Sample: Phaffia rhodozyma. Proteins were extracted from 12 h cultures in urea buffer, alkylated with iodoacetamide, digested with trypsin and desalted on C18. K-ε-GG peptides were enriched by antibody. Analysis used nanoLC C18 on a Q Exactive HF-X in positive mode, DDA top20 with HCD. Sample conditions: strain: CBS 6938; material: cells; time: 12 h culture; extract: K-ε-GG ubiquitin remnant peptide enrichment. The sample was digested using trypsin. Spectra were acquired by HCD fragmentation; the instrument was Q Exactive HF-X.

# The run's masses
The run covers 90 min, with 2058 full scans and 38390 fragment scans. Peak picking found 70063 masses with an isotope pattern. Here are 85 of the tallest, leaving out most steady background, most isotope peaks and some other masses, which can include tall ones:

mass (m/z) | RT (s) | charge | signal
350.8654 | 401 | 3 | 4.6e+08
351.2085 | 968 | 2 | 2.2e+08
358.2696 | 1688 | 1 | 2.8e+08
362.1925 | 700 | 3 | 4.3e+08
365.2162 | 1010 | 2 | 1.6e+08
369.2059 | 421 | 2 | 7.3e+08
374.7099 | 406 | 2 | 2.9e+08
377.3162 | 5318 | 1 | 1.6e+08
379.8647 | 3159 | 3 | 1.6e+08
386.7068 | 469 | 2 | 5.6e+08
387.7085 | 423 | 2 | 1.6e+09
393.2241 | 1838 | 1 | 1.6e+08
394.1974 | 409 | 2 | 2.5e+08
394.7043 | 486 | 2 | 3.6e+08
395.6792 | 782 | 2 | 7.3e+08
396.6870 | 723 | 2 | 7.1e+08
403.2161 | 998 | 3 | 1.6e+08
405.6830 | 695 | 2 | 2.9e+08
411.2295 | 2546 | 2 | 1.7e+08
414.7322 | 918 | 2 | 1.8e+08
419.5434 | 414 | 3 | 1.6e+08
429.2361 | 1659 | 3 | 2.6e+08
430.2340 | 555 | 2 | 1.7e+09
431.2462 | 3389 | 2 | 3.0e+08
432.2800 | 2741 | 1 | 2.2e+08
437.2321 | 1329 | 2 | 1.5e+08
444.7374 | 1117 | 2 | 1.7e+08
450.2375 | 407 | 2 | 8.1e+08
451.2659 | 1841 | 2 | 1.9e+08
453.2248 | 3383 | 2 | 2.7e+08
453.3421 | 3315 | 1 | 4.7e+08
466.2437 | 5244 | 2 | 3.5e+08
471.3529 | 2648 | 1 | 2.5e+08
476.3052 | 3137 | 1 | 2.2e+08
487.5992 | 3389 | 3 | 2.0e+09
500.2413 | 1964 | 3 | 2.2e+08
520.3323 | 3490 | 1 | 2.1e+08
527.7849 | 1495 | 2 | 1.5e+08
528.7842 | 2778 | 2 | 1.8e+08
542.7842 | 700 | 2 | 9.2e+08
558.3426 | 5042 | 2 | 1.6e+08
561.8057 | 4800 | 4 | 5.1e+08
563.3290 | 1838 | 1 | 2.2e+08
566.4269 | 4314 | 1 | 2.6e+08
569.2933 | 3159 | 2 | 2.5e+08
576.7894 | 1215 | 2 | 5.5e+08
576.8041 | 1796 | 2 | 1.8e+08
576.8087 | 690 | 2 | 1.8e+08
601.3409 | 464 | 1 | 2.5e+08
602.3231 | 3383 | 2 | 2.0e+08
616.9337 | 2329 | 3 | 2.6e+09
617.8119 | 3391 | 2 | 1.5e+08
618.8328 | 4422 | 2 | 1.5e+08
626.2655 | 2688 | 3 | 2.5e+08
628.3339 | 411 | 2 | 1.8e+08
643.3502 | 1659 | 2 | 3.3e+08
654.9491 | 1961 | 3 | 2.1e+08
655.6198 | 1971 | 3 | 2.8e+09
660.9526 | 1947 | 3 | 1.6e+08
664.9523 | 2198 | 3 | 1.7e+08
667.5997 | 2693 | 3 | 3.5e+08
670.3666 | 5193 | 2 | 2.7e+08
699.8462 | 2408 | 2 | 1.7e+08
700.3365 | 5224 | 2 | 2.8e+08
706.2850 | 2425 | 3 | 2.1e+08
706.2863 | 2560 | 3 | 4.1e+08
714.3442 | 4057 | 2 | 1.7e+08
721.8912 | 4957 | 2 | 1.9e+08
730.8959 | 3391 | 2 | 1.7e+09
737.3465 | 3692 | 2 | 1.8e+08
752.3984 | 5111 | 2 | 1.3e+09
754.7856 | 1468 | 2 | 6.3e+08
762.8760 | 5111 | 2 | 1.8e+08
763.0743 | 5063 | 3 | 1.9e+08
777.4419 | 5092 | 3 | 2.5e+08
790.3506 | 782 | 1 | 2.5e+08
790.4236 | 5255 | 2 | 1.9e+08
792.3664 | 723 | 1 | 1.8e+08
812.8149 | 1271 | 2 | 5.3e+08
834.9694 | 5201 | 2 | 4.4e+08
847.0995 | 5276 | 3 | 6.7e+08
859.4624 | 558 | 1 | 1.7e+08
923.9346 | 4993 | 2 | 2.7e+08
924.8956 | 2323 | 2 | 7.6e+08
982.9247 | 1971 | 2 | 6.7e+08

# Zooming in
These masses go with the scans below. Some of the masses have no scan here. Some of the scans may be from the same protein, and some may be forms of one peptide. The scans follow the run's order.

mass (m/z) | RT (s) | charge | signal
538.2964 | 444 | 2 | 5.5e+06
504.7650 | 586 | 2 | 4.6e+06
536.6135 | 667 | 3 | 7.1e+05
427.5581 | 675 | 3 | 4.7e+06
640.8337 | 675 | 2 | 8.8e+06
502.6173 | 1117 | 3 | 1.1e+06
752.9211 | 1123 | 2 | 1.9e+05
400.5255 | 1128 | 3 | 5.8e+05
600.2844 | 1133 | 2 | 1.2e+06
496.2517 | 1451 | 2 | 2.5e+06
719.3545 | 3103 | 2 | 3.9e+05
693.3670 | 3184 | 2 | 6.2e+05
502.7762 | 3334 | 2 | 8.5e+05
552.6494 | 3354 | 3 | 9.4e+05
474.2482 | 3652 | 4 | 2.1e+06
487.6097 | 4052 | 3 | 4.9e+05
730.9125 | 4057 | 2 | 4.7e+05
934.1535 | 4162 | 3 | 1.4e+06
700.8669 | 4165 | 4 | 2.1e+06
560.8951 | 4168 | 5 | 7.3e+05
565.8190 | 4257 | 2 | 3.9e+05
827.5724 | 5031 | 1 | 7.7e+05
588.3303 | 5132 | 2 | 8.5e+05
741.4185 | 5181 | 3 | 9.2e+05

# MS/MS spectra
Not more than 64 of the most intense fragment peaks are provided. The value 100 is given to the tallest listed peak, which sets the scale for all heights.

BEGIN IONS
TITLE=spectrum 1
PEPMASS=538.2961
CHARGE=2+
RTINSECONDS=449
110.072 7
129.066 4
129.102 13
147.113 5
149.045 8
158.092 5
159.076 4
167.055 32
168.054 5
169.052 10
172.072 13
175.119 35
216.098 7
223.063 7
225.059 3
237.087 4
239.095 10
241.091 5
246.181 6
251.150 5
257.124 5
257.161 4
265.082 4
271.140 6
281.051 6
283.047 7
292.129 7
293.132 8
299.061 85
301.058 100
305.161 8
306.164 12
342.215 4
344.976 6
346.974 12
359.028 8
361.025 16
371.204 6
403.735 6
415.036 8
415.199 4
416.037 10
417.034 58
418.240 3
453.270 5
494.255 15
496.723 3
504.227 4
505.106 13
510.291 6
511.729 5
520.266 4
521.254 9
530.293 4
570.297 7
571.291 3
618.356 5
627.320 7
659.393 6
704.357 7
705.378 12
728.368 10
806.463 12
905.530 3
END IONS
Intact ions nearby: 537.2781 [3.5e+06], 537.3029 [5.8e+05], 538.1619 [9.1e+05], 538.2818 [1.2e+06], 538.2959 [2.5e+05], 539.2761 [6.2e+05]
Shortlist:
- AGK[GG]STVATAR, probability 0.90
Source protein: 60s ribosomal protein l17 l23 (A0A0F7SFQ5, Phaffia rhodozyma)
Annotation:
175.119: y1
418.240: y4
618.356: y6
129.066: b2
371.204: b3
158.092: y1-NH3
271.140: b5-H2O++

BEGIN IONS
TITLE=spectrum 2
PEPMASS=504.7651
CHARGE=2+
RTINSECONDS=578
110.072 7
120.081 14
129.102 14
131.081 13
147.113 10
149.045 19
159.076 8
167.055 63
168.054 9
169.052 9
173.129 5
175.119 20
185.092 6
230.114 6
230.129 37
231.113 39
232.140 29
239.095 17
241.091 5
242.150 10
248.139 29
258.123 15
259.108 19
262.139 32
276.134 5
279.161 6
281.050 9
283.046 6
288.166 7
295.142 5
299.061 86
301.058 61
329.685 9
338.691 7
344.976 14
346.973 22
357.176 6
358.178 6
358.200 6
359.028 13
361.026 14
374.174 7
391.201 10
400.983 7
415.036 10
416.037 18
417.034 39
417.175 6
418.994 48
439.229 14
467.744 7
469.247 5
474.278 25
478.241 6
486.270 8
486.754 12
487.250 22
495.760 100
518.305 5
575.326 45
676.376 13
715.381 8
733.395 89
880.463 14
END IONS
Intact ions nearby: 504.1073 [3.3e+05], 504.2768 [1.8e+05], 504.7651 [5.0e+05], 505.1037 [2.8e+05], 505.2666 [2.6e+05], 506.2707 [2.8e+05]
Shortlist:
- QFGTTK[GG]GR, probability 0.99
Source protein: 60s ribosomal protein l17 l23 (A0A0F7SFQ5, Phaffia rhodozyma)
Annotation:
175.119: y1
232.140: y2
474.278: y3
575.326: y4
288.166: y4++
676.376: y5
338.691: y5++
733.395: y6
880.463: y7
276.134: b2
279.161: y4-H2O++
329.685: y5-H2O++
715.381: y6-H2O
358.200: y6-H2O++
258.123: b2-H2O
259.108: b2-NH3
417.175: b4-NH3
248.139: a2
495.760: precursor-H2O++
120.081: F immonium

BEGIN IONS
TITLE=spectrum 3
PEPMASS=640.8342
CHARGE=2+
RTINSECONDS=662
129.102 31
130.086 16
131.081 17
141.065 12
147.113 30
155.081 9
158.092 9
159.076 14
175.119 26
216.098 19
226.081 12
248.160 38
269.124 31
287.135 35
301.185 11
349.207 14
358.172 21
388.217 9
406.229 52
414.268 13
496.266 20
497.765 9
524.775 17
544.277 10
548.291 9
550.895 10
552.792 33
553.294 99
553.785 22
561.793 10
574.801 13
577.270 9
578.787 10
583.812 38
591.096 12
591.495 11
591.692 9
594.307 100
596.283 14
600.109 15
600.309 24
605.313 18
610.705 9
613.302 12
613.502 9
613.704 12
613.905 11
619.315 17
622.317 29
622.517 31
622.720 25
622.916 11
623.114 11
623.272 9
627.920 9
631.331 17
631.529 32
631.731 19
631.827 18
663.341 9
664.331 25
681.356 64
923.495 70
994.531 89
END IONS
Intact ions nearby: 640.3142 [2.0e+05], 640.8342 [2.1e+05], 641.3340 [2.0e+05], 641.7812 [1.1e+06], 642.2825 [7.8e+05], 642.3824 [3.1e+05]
Shortlist:
- ASQAK[GG]QFGTTK, probability 0.99
Source protein: 60s ribosomal protein l17 l23 (A0A0F7SFQ5, Phaffia rhodozyma)
Annotation:
147.113: y1
248.160: y2
349.207: y3
406.229: y4
553.294: y5
681.356: y6
923.495: y7
994.531: y8
497.765: y8++
561.793: y9++
605.313: y10++
159.076: b2
287.135: b3
358.172: b4
600.309: b5
129.102: y1-H2O
130.086: y1-NH3
388.217: y4-H2O
663.341: y6-H2O
664.331: y6-NH3
552.792: y9-H2O++
141.065: b2-H2O
269.124: b3-H2O
131.081: a2
631.827: precursor-H2O++
216.098: int. SQ

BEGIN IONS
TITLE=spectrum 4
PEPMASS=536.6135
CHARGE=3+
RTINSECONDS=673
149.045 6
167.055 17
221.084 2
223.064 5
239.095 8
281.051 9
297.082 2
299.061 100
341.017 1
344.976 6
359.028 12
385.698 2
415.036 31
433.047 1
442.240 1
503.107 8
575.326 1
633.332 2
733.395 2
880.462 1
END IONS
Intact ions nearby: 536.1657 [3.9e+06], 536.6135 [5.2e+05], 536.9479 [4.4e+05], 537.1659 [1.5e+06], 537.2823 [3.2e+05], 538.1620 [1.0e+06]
Shortlist:
- ASQAK[GG]QFGTTK[GG]GR, probability 0.30
Source protein: 60s ribosomal protein l17 l23 (A0A0F7SFQ5, Phaffia rhodozyma), if the peptide is right
Annotation:
575.326: y4
733.395: y6
880.462: y7

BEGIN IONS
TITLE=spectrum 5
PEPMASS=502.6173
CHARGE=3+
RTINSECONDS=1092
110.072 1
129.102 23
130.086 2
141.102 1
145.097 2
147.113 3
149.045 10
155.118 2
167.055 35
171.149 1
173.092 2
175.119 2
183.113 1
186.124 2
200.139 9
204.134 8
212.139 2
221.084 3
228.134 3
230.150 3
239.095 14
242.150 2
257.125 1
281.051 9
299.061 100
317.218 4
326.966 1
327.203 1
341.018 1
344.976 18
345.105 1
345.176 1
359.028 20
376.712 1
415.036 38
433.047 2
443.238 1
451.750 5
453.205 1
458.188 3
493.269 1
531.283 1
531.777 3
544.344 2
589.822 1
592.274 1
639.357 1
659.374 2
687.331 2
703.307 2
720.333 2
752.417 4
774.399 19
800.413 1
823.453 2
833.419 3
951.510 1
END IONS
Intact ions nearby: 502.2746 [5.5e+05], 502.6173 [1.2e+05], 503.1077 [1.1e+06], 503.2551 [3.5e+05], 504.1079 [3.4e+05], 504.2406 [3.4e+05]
Shortlist:
- NIVVQQAPK[GG]THR via the M+1 peak, probability 0.75
Source protein: 60s ribosomal protein l17 l23 (A0A0F7SFQ5, Phaffia rhodozyma), if the peptide is right
Annotation:
175.119: y1
752.417: y5
376.712: y5++
823.453: y6
951.510: y7
589.822: y9++
639.357: y10++
228.134: b2
327.203: b3
531.283: y8-H2O++
531.777: y8-NH3++
200.139: a2
110.072: H immonium

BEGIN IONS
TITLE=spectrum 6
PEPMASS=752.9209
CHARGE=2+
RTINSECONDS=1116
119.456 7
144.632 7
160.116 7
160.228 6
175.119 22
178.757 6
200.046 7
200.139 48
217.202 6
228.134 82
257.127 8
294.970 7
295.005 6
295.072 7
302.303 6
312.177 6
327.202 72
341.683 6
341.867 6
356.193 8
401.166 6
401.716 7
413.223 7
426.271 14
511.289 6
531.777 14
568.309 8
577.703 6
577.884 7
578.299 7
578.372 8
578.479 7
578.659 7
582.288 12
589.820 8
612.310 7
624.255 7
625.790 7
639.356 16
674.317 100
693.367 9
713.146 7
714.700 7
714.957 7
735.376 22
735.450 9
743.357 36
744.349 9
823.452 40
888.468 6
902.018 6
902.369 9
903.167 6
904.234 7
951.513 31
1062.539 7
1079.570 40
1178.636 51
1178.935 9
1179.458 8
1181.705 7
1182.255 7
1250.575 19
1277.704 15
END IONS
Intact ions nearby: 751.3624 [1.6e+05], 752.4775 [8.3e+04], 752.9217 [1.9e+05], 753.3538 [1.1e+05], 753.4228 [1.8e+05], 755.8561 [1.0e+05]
Shortlist:
- NIVVQQAPK[GG]THR, probability 0.99
Source protein: 60s ribosomal protein l17 l23 (A0A0F7SFQ5, Phaffia rhodozyma)
Annotation:
175.119: y1
312.177: y2
413.223: y3
823.452: y6
951.513: y7
1079.570: y8
1178.636: y9
589.820: y9++
1277.704: y10
639.356: y10++
228.134: b2
327.202: b3
426.271: b4
1062.539: y8-NH3
531.777: y8-NH3++
200.139: a2
356.193: int. VQQ

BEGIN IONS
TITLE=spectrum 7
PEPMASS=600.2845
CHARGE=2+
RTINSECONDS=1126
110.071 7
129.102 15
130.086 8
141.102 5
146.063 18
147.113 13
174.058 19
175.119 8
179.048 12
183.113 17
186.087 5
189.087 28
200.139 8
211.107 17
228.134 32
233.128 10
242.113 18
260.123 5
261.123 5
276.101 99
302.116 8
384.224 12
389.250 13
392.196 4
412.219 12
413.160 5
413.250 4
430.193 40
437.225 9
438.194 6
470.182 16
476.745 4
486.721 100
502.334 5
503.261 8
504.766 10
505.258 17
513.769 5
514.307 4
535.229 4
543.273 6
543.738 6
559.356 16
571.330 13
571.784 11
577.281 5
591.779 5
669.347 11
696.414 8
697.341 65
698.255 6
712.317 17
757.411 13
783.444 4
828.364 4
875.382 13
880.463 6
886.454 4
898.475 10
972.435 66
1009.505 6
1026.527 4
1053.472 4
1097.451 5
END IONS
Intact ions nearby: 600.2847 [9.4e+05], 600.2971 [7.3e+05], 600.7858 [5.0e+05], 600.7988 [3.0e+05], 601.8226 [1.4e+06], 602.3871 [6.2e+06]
Shortlist:
- INPYK[GG]GHPC[Carbamidomethyl], probability 0.99
Source protein: 60s ribosomal protein l17 l23 (A0A0F7SFQ5, Phaffia rhodozyma)
Annotation:
179.048: y1
276.101: y2
413.160: y3
470.182: y4
712.317: y5
875.382: y6
438.194: y6++
972.435: y7
486.721: y7++
543.738: y8++
228.134: b2
535.229: y8-NH3++
211.107: b2-NH3
200.139: a2
233.128: int. PY-CO
261.123: int. PY
437.225: int. K[GG]GH
503.261: int. PYK[GG]
697.341: int. PYK[GG]GH
110.071: H immonium

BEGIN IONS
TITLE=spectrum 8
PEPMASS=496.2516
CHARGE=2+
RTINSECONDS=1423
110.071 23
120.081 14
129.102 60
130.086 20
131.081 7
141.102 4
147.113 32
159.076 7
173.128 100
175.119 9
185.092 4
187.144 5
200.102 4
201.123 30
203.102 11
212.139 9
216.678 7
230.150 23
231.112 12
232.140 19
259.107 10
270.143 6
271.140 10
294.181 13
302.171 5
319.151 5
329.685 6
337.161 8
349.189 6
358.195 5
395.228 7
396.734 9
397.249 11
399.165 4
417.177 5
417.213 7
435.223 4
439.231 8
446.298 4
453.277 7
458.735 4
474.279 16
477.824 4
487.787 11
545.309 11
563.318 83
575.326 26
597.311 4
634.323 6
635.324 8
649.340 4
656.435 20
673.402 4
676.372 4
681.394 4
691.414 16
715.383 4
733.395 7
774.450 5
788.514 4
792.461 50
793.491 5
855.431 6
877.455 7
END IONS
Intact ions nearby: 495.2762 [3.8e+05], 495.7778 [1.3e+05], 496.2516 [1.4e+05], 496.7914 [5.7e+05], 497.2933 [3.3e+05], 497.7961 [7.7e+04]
Against scan 2, the neutral mass is about 17.03 Da lighter. Recurring here: scan 2's y1, y2, y3, y4, y5 and y6. Shifted by that mass: scan 2's b2 to 259.107.
Shortlist:
- [Gln->pyro-Glu]-QFGTTK[GG]GR, probability 0.99
Source protein: 60s ribosomal protein l17 l23 (A0A0F7SFQ5, Phaffia rhodozyma)
Annotation:
175.119: y1
232.140: y2
474.279: y3
575.326: y4
676.372: y5
733.395: y6
259.107: b2
417.177: b4
329.685: y5-H2O++
715.383: y6-H2O
358.195: y6-H2O++
399.165: b4-H2O
231.112: a2
120.081: F immonium
Likely interfering peptide: SLTKPATFK, 2+, precursor 496.79. Ions: y1 147.113, b2 201.123, y2 294.181, b3 302.171, y3 395.228, y5 563.318, y6 691.414, y7 792.461

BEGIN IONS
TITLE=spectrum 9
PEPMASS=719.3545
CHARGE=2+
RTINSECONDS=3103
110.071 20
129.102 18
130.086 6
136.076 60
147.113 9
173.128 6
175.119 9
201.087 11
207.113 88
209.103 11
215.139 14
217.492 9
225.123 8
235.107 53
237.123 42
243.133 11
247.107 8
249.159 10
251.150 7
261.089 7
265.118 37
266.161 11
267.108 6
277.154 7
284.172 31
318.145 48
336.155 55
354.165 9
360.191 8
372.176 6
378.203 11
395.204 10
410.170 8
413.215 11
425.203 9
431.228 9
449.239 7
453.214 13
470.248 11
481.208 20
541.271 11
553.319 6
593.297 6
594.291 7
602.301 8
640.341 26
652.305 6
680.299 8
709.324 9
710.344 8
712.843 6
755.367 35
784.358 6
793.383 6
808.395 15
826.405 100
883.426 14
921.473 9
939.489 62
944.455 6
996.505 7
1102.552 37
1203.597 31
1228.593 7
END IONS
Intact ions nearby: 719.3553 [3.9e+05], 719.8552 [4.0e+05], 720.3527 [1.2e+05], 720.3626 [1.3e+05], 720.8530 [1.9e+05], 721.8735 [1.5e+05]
Shortlist:
- AYTYLADVQEHK, probability 0.99
Source protein: 60s ribosomal protein l17 l23 (A0A0F7SFQ5, Phaffia rhodozyma)
Annotation:
147.113: y1
284.172: y2
413.215: y3
541.271: y4
640.341: y5
755.367: y6
826.405: y7
939.489: y8
470.248: y8++
1102.552: y9
1203.597: y10
602.301: y10++
235.107: b2
336.155: b3
129.102: y1-H2O
130.086: y1-NH3
266.161: y2-H2O
395.204: y3-H2O
808.395: y7-H2O
921.473: y8-H2O
593.297: y10-H2O++
318.145: b3-H2O
481.208: b4-H2O
594.291: b5-H2O
207.113: a2
710.344: precursor-H2O++
237.123: int. YT-CO
247.107: int. YT-H2O
249.159: int. YL-CO
265.118: int. YT
267.108: int. EH
277.154: int. YL
360.191: int. TYL-H2O
378.203: int. TYL
449.239: int. TYLA
110.071: H immonium
136.076: Y immonium

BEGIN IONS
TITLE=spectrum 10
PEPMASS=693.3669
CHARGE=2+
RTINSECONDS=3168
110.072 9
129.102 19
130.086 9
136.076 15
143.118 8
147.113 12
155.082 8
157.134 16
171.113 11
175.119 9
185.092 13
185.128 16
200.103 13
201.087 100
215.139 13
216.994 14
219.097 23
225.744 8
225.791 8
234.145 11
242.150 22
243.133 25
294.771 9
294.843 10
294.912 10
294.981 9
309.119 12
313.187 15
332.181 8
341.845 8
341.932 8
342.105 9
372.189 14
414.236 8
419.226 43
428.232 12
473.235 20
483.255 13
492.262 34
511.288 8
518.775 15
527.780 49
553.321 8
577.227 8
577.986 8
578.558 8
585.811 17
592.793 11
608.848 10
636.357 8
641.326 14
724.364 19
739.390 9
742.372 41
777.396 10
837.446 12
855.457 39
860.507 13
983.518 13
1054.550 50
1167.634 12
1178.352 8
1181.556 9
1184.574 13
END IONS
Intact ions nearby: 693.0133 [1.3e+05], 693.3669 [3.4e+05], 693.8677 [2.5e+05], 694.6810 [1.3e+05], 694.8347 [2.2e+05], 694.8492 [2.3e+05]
Shortlist:
- K[GG]ETPATIQAIEA, probability 0.99
Source protein: 60s ribosomal protein l17 l23 (A0A0F7SFQ5, Phaffia rhodozyma)
Annotation:
219.097: y2
332.181: y3
372.189: b2
473.235: b3
641.326: b5
742.372: b6
855.457: b7
428.232: b7++
983.518: b8
492.262: b8++
1054.550: b9
527.780: b9++
1167.634: b10
201.087: y2-H2O
724.364: b6-H2O
837.446: b7-H2O
419.226: b7-H2O++
483.255: b8-H2O++
518.775: b9-H2O++
157.134: int. AI-CO
185.128: int. AI
200.103: int. QA
215.139: int. TI
242.150: int. IQ
243.133: int. IE
313.187: int. IQA
414.236: int. ATIQ
511.288: int. PATIQ

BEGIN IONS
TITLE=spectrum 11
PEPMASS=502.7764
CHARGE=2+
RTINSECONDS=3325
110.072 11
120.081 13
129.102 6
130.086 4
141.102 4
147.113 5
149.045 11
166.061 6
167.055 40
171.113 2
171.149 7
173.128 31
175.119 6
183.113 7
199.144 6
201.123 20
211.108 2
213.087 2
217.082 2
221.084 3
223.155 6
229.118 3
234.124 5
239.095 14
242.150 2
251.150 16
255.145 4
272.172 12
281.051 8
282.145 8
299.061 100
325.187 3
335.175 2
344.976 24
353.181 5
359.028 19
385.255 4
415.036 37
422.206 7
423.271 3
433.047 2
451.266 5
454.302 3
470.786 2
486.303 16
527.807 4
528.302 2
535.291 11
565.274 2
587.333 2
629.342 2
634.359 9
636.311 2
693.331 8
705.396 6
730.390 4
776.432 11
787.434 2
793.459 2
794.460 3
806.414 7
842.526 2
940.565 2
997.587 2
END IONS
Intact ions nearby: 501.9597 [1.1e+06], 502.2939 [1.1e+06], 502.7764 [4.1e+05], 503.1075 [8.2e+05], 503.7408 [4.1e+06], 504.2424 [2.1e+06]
Shortlist:
- EVAAVLSGMK, probability 0.99
Source protein: 60s ribosomal protein l17 l23 (A0A0F7SFQ5, Phaffia rhodozyma)
Annotation:
147.113: y1
335.175: y3
422.206: y4
535.291: y5
634.359: y6
705.396: y7
776.432: y8
229.118: b2
129.102: y1-H2O
130.086: y1-NH3
211.108: b2-H2O
282.145: b3-H2O
353.181: b4-H2O
201.123: a2

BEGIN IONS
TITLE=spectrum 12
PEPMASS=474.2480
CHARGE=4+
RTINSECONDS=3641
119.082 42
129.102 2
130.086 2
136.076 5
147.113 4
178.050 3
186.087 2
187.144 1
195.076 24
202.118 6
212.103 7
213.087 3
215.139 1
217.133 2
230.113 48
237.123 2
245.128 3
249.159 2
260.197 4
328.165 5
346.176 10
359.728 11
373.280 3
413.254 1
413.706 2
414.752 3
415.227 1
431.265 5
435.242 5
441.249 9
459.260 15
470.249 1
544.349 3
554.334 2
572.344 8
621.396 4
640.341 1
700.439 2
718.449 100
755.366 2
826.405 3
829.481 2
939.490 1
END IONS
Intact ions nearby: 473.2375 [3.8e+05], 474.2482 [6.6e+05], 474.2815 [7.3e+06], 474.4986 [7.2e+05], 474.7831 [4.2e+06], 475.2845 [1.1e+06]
Relative to scan 9, the neutral mass is about 456.27 Da heavier. The peaks in common include that scan's y1, y5, y6, y7, y8 and y8++.
Shortlist:
- LTK[GG]AYTYLADVQEHK, probability 0.90
Source protein: 60s ribosomal protein l17 l23 (A0A0F7SFQ5, Phaffia rhodozyma)
Annotation:
147.113: y1
640.341: y5
755.366: y6
826.405: y7
413.706: y7++
939.490: y8
470.249: y8++
215.139: b2
129.102: y1-H2O
130.086: y1-NH3
187.144: a2
136.076: Y immonium

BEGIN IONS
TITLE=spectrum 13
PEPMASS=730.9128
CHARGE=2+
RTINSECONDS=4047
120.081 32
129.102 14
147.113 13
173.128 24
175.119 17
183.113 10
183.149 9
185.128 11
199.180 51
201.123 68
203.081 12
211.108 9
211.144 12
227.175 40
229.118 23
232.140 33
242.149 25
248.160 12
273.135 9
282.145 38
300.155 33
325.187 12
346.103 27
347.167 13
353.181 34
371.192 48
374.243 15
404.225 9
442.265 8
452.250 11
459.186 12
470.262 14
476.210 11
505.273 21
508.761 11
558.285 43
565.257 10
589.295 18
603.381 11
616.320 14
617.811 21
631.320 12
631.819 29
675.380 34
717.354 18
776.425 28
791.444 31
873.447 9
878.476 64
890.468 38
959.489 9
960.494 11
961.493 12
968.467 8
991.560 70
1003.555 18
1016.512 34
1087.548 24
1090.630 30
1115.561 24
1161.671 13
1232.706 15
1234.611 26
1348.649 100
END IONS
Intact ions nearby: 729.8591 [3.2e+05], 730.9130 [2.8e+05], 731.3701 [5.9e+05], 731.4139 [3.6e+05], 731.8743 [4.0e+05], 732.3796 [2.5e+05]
Against scan 11, the neutral mass is about 456.27 Da heavier. Recurring here: scan 11's b2 and y1. Shifted by that mass: that scan's y3 to 791.444 (y6 here), y4 to 878.476 (y7 here), y5 to 991.560 (y8 here), y6 to 1090.630 (y9 here), y7 to 1161.671 (y10 here).
Shortlist:
- EVAAVLSGMK[GG]LTK, probability 0.99
Source protein: 60s ribosomal protein l17 l23 (A0A0F7SFQ5, Phaffia rhodozyma)
Annotation:
147.113: y1
248.160: y2
603.381: y4
791.444: y6
878.476: y7
991.560: y8
1090.630: y9
1161.671: y10
1232.706: y11
229.118: b2
300.155: b3
371.192: b4
470.262: b5
129.102: y1-H2O
211.108: b2-H2O
282.145: b3-H2O
353.181: b4-H2O
452.250: b5-H2O
201.123: a2
442.265: a5
242.149: int. VAA

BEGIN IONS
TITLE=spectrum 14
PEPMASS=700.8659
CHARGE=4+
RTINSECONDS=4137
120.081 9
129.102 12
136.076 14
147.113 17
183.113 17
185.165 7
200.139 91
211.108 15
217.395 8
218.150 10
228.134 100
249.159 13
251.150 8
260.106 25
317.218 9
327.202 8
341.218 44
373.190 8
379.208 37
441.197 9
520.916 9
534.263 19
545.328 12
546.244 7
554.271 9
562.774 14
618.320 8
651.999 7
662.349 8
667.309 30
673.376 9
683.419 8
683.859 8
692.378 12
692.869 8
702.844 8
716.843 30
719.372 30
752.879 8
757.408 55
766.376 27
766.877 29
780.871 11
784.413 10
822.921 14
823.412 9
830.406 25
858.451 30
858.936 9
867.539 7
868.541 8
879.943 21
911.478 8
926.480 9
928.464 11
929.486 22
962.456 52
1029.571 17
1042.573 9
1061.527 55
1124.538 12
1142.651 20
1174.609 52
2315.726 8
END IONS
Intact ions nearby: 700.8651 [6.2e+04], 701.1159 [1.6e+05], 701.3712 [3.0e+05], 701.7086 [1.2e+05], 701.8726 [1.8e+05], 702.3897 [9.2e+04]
Shortlist:
- INPYK[GG]GHPC[Carbamidomethyl]HIEVVLATPDVEVAK, probability 0.90
Source protein: 60s ribosomal protein l17 l23 (A0A0F7SFQ5, Phaffia rhodozyma)
Annotation:
147.113: y1
218.150: y2
317.218: y3
545.328: y5
757.408: y7
379.208: y7++
858.451: y8
929.486: y9
1042.573: y10
228.134: b2
780.871: b12++
520.916: b12+++
830.406: b13++
879.943: b14++
129.102: y1-H2O
911.478: y9-H2O
211.108: b2-NH3
200.139: a2
251.150: int. HI
441.197: int. PDVE
136.076: Y immonium
Likely interfering peptide: NIIVNEGPEAFAK, 2+, precursor 701.37. Ions: b3 341.218, y6 662.349, y7 719.372, y9 962.456, y10 1061.527, y11 1174.609

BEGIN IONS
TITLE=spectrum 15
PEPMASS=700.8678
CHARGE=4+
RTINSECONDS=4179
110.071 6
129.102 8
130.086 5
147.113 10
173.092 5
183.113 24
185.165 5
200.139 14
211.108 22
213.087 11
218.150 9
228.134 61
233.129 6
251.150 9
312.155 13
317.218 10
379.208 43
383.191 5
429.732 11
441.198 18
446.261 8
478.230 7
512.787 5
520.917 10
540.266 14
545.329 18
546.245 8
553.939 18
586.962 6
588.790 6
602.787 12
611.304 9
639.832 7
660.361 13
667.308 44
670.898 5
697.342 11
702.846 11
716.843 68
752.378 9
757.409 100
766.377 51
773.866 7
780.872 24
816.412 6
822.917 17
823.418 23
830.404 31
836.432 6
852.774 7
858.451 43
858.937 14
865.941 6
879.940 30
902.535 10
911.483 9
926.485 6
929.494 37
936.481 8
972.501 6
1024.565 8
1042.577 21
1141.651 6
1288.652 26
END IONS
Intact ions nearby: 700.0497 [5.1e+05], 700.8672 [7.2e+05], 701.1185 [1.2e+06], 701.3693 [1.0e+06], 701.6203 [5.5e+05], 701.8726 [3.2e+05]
Same precursor as scan 14. The peaks in common include that scan's y2, y3, y5, y7, y7++, y8, y9 and y10.
Shortlist:
- INPYK[GG]GHPC[Carbamidomethyl]HIEVVLATPDVEVAK, probability 0.99
Source protein: 60s ribosomal protein l17 l23 (A0A0F7SFQ5, Phaffia rhodozyma)
Annotation:
147.113: y1
218.150: y2
317.218: y3
446.261: y4
545.329: y5
660.361: y6
757.409: y7
379.208: y7++
858.451: y8
429.732: y8++
929.494: y9
1042.577: y10
1141.651: y11
228.134: b2
780.872: b12++
520.917: b12+++
830.404: b13++
553.939: b13+++
879.940: b14++
586.962: b14+++
936.481: b15++
129.102: y1-H2O
130.086: y1-NH3
911.483: y9-H2O
1024.565: y10-H2O
512.787: y10-H2O++
211.108: b2-NH3
200.139: a2
173.092: int. AT
213.087: int. PD
251.150: int. HI
312.155: int. PDV
441.198: int. PDVE
540.266: int. PDVEV
611.304: int. PDVEVA
697.342: int. PYK[GG]GH
110.071: H immonium

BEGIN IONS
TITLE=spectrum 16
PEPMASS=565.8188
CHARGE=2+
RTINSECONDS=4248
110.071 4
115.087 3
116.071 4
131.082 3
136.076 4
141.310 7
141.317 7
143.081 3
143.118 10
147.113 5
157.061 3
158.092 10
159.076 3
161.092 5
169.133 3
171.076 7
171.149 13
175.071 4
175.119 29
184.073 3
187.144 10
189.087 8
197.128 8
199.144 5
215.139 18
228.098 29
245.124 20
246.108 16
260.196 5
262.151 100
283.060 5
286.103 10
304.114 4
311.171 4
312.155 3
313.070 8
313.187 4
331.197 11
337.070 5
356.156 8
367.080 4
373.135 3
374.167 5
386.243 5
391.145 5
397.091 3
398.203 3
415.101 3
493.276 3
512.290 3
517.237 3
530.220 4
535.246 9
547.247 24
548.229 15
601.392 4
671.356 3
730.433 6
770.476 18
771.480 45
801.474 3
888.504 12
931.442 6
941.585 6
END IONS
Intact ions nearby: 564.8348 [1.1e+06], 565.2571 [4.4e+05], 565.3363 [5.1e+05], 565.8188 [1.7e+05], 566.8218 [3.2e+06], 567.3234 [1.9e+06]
Shortlist:
- EISAEELVIK, probability 0.90
Source protein: 60s ribosomal protein l17 l23 (A0A0F7SFQ5, Phaffia rhodozyma)
Annotation:
147.113: y1
260.196: y2
601.392: y5
730.433: y6
801.474: y7
888.504: y8
312.155: b3-H2O
215.139: a2

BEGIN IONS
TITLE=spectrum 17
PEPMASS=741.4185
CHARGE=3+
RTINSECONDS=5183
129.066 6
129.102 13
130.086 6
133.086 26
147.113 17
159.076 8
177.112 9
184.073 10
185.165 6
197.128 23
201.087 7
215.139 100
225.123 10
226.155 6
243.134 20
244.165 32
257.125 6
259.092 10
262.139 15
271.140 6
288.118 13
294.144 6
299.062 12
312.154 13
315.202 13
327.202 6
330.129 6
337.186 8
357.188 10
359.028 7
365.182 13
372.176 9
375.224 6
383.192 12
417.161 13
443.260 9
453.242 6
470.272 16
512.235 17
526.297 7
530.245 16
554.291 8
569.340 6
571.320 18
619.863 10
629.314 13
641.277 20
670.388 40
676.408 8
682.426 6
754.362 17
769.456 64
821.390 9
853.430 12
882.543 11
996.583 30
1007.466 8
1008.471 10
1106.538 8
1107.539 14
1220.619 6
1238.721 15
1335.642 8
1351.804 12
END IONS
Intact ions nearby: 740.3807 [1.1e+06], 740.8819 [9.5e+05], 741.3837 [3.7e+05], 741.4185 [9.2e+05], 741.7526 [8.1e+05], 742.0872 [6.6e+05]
Shortlist:
- EISAEELVIK[GG]NIVVQQAPK, probability 0.99
Source protein: 60s ribosomal protein l17 l23 (A0A0F7SFQ5, Phaffia rhodozyma)
Annotation:
147.113: y1
244.165: y2
315.202: y3
443.260: y4
571.320: y5
670.388: y6
769.456: y7
882.543: y8
996.583: y9
1238.721: y10
619.863: y10++
1351.804: y11
676.408: y11++
243.134: b2
530.245: b5
129.102: y1-H2O
130.086: y1-NH3
226.155: y2-H2O
554.291: y5-NH3
225.123: b2-H2O
312.154: b3-H2O
383.192: b4-H2O
512.235: b5-H2O
641.277: b6-H2O
754.362: b7-H2O
853.430: b8-H2O
215.139: a2
159.076: int. SA
201.087: int. AE
257.125: int. QQ
259.092: int. EE
288.118: int. SAE
327.202: int. NIV
330.129: int. AEE
357.188: int. K[GG]N
372.176: int. EEL
417.161: int. SAEE
470.272: int. IK[GG]N
569.340: int. VIK[GG]N

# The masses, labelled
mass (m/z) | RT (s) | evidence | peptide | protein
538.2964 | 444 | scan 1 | AGK[GG]STVATAR | 60s ribosomal protein l17 l23 (A0A0F7SFQ5)
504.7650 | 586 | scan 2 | QFGTTK[GG]GR | 60s ribosomal protein l17 l23 (A0A0F7SFQ5)
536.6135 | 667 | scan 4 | ASQAK[GG]QFGTTK[GG]GR (only a guess) | 60s ribosomal protein l17 l23 (A0A0F7SFQ5), if the peptide is right
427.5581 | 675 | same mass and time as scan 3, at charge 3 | ASQAK[GG]QFGTTK | 60s ribosomal protein l17 l23 (A0A0F7SFQ5)
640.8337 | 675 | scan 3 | ASQAK[GG]QFGTTK | 60s ribosomal protein l17 l23 (A0A0F7SFQ5)
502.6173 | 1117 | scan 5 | NIVVQQAPK[GG]THR via the M+1 peak (uncertain) | 60s ribosomal protein l17 l23 (A0A0F7SFQ5), if the peptide is right
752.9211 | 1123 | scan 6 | NIVVQQAPK[GG]THR | 60s ribosomal protein l17 l23 (A0A0F7SFQ5)
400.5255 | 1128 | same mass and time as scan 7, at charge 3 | INPYK[GG]GHPC[Carbamidomethyl] | 60s ribosomal protein l17 l23 (A0A0F7SFQ5)
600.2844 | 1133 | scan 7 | INPYK[GG]GHPC[Carbamidomethyl] | 60s ribosomal protein l17 l23 (A0A0F7SFQ5)
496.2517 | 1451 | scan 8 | [Gln->pyro-Glu]-QFGTTK[GG]GR | 60s ribosomal protein l17 l23 (A0A0F7SFQ5)
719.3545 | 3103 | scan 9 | AYTYLADVQEHK | 60s ribosomal protein l17 l23 (A0A0F7SFQ5)
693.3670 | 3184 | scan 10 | K[GG]ETPATIQAIEA | 60s ribosomal protein l17 l23 (A0A0F7SFQ5)
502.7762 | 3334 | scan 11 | EVAAVLSGMK | 60s ribosomal protein l17 l23 (A0A0F7SFQ5)
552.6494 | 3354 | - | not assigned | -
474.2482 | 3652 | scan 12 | LTK[GG]AYTYLADVQEHK | 60s ribosomal protein l17 l23 (A0A0F7SFQ5)
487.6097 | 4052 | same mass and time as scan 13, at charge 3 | EVAAVLSGMK[GG]LTK | 60s ribosomal protein l17 l23 (A0A0F7SFQ5)
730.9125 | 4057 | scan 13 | EVAAVLSGMK[GG]LTK | 60s ribosomal protein l17 l23 (A0A0F7SFQ5)
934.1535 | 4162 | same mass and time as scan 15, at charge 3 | INPYK[GG]GHPC[Carbamidomethyl]HIEVVLATPDVEVAK | 60s ribosomal protein l17 l23 (A0A0F7SFQ5)
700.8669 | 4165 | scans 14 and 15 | INPYK[GG]GHPC[Carbamidomethyl]HIEVVLATPDVEVAK | 60s ribosomal protein l17 l23 (A0A0F7SFQ5)
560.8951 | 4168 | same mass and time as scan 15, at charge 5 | INPYK[GG]GHPC[Carbamidomethyl]HIEVVLATPDVEVAK | 60s ribosomal protein l17 l23 (A0A0F7SFQ5)
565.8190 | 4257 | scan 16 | EISAEELVIK | 60s ribosomal protein l17 l23 (A0A0F7SFQ5)
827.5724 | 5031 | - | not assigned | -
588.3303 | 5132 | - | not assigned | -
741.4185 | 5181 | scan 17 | EISAEELVIK[GG]NIVVQQAPK | 60s ribosomal protein l17 l23 (A0A0F7SFQ5)

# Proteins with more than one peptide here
- Scans 1, 2, 3, 6, 7, 8, 9, 10, 11, 12, 13, 14, 15, 16 and 17: 13 peptides of 60s ribosomal protein l17 l23 (A0A0F7SFQ5, Phaffia rhodozyma). These scans cover residues 264-288, 303-315, 339-360 and 369-414 of its 414 residues. Scans 4 and 5 may belong here too.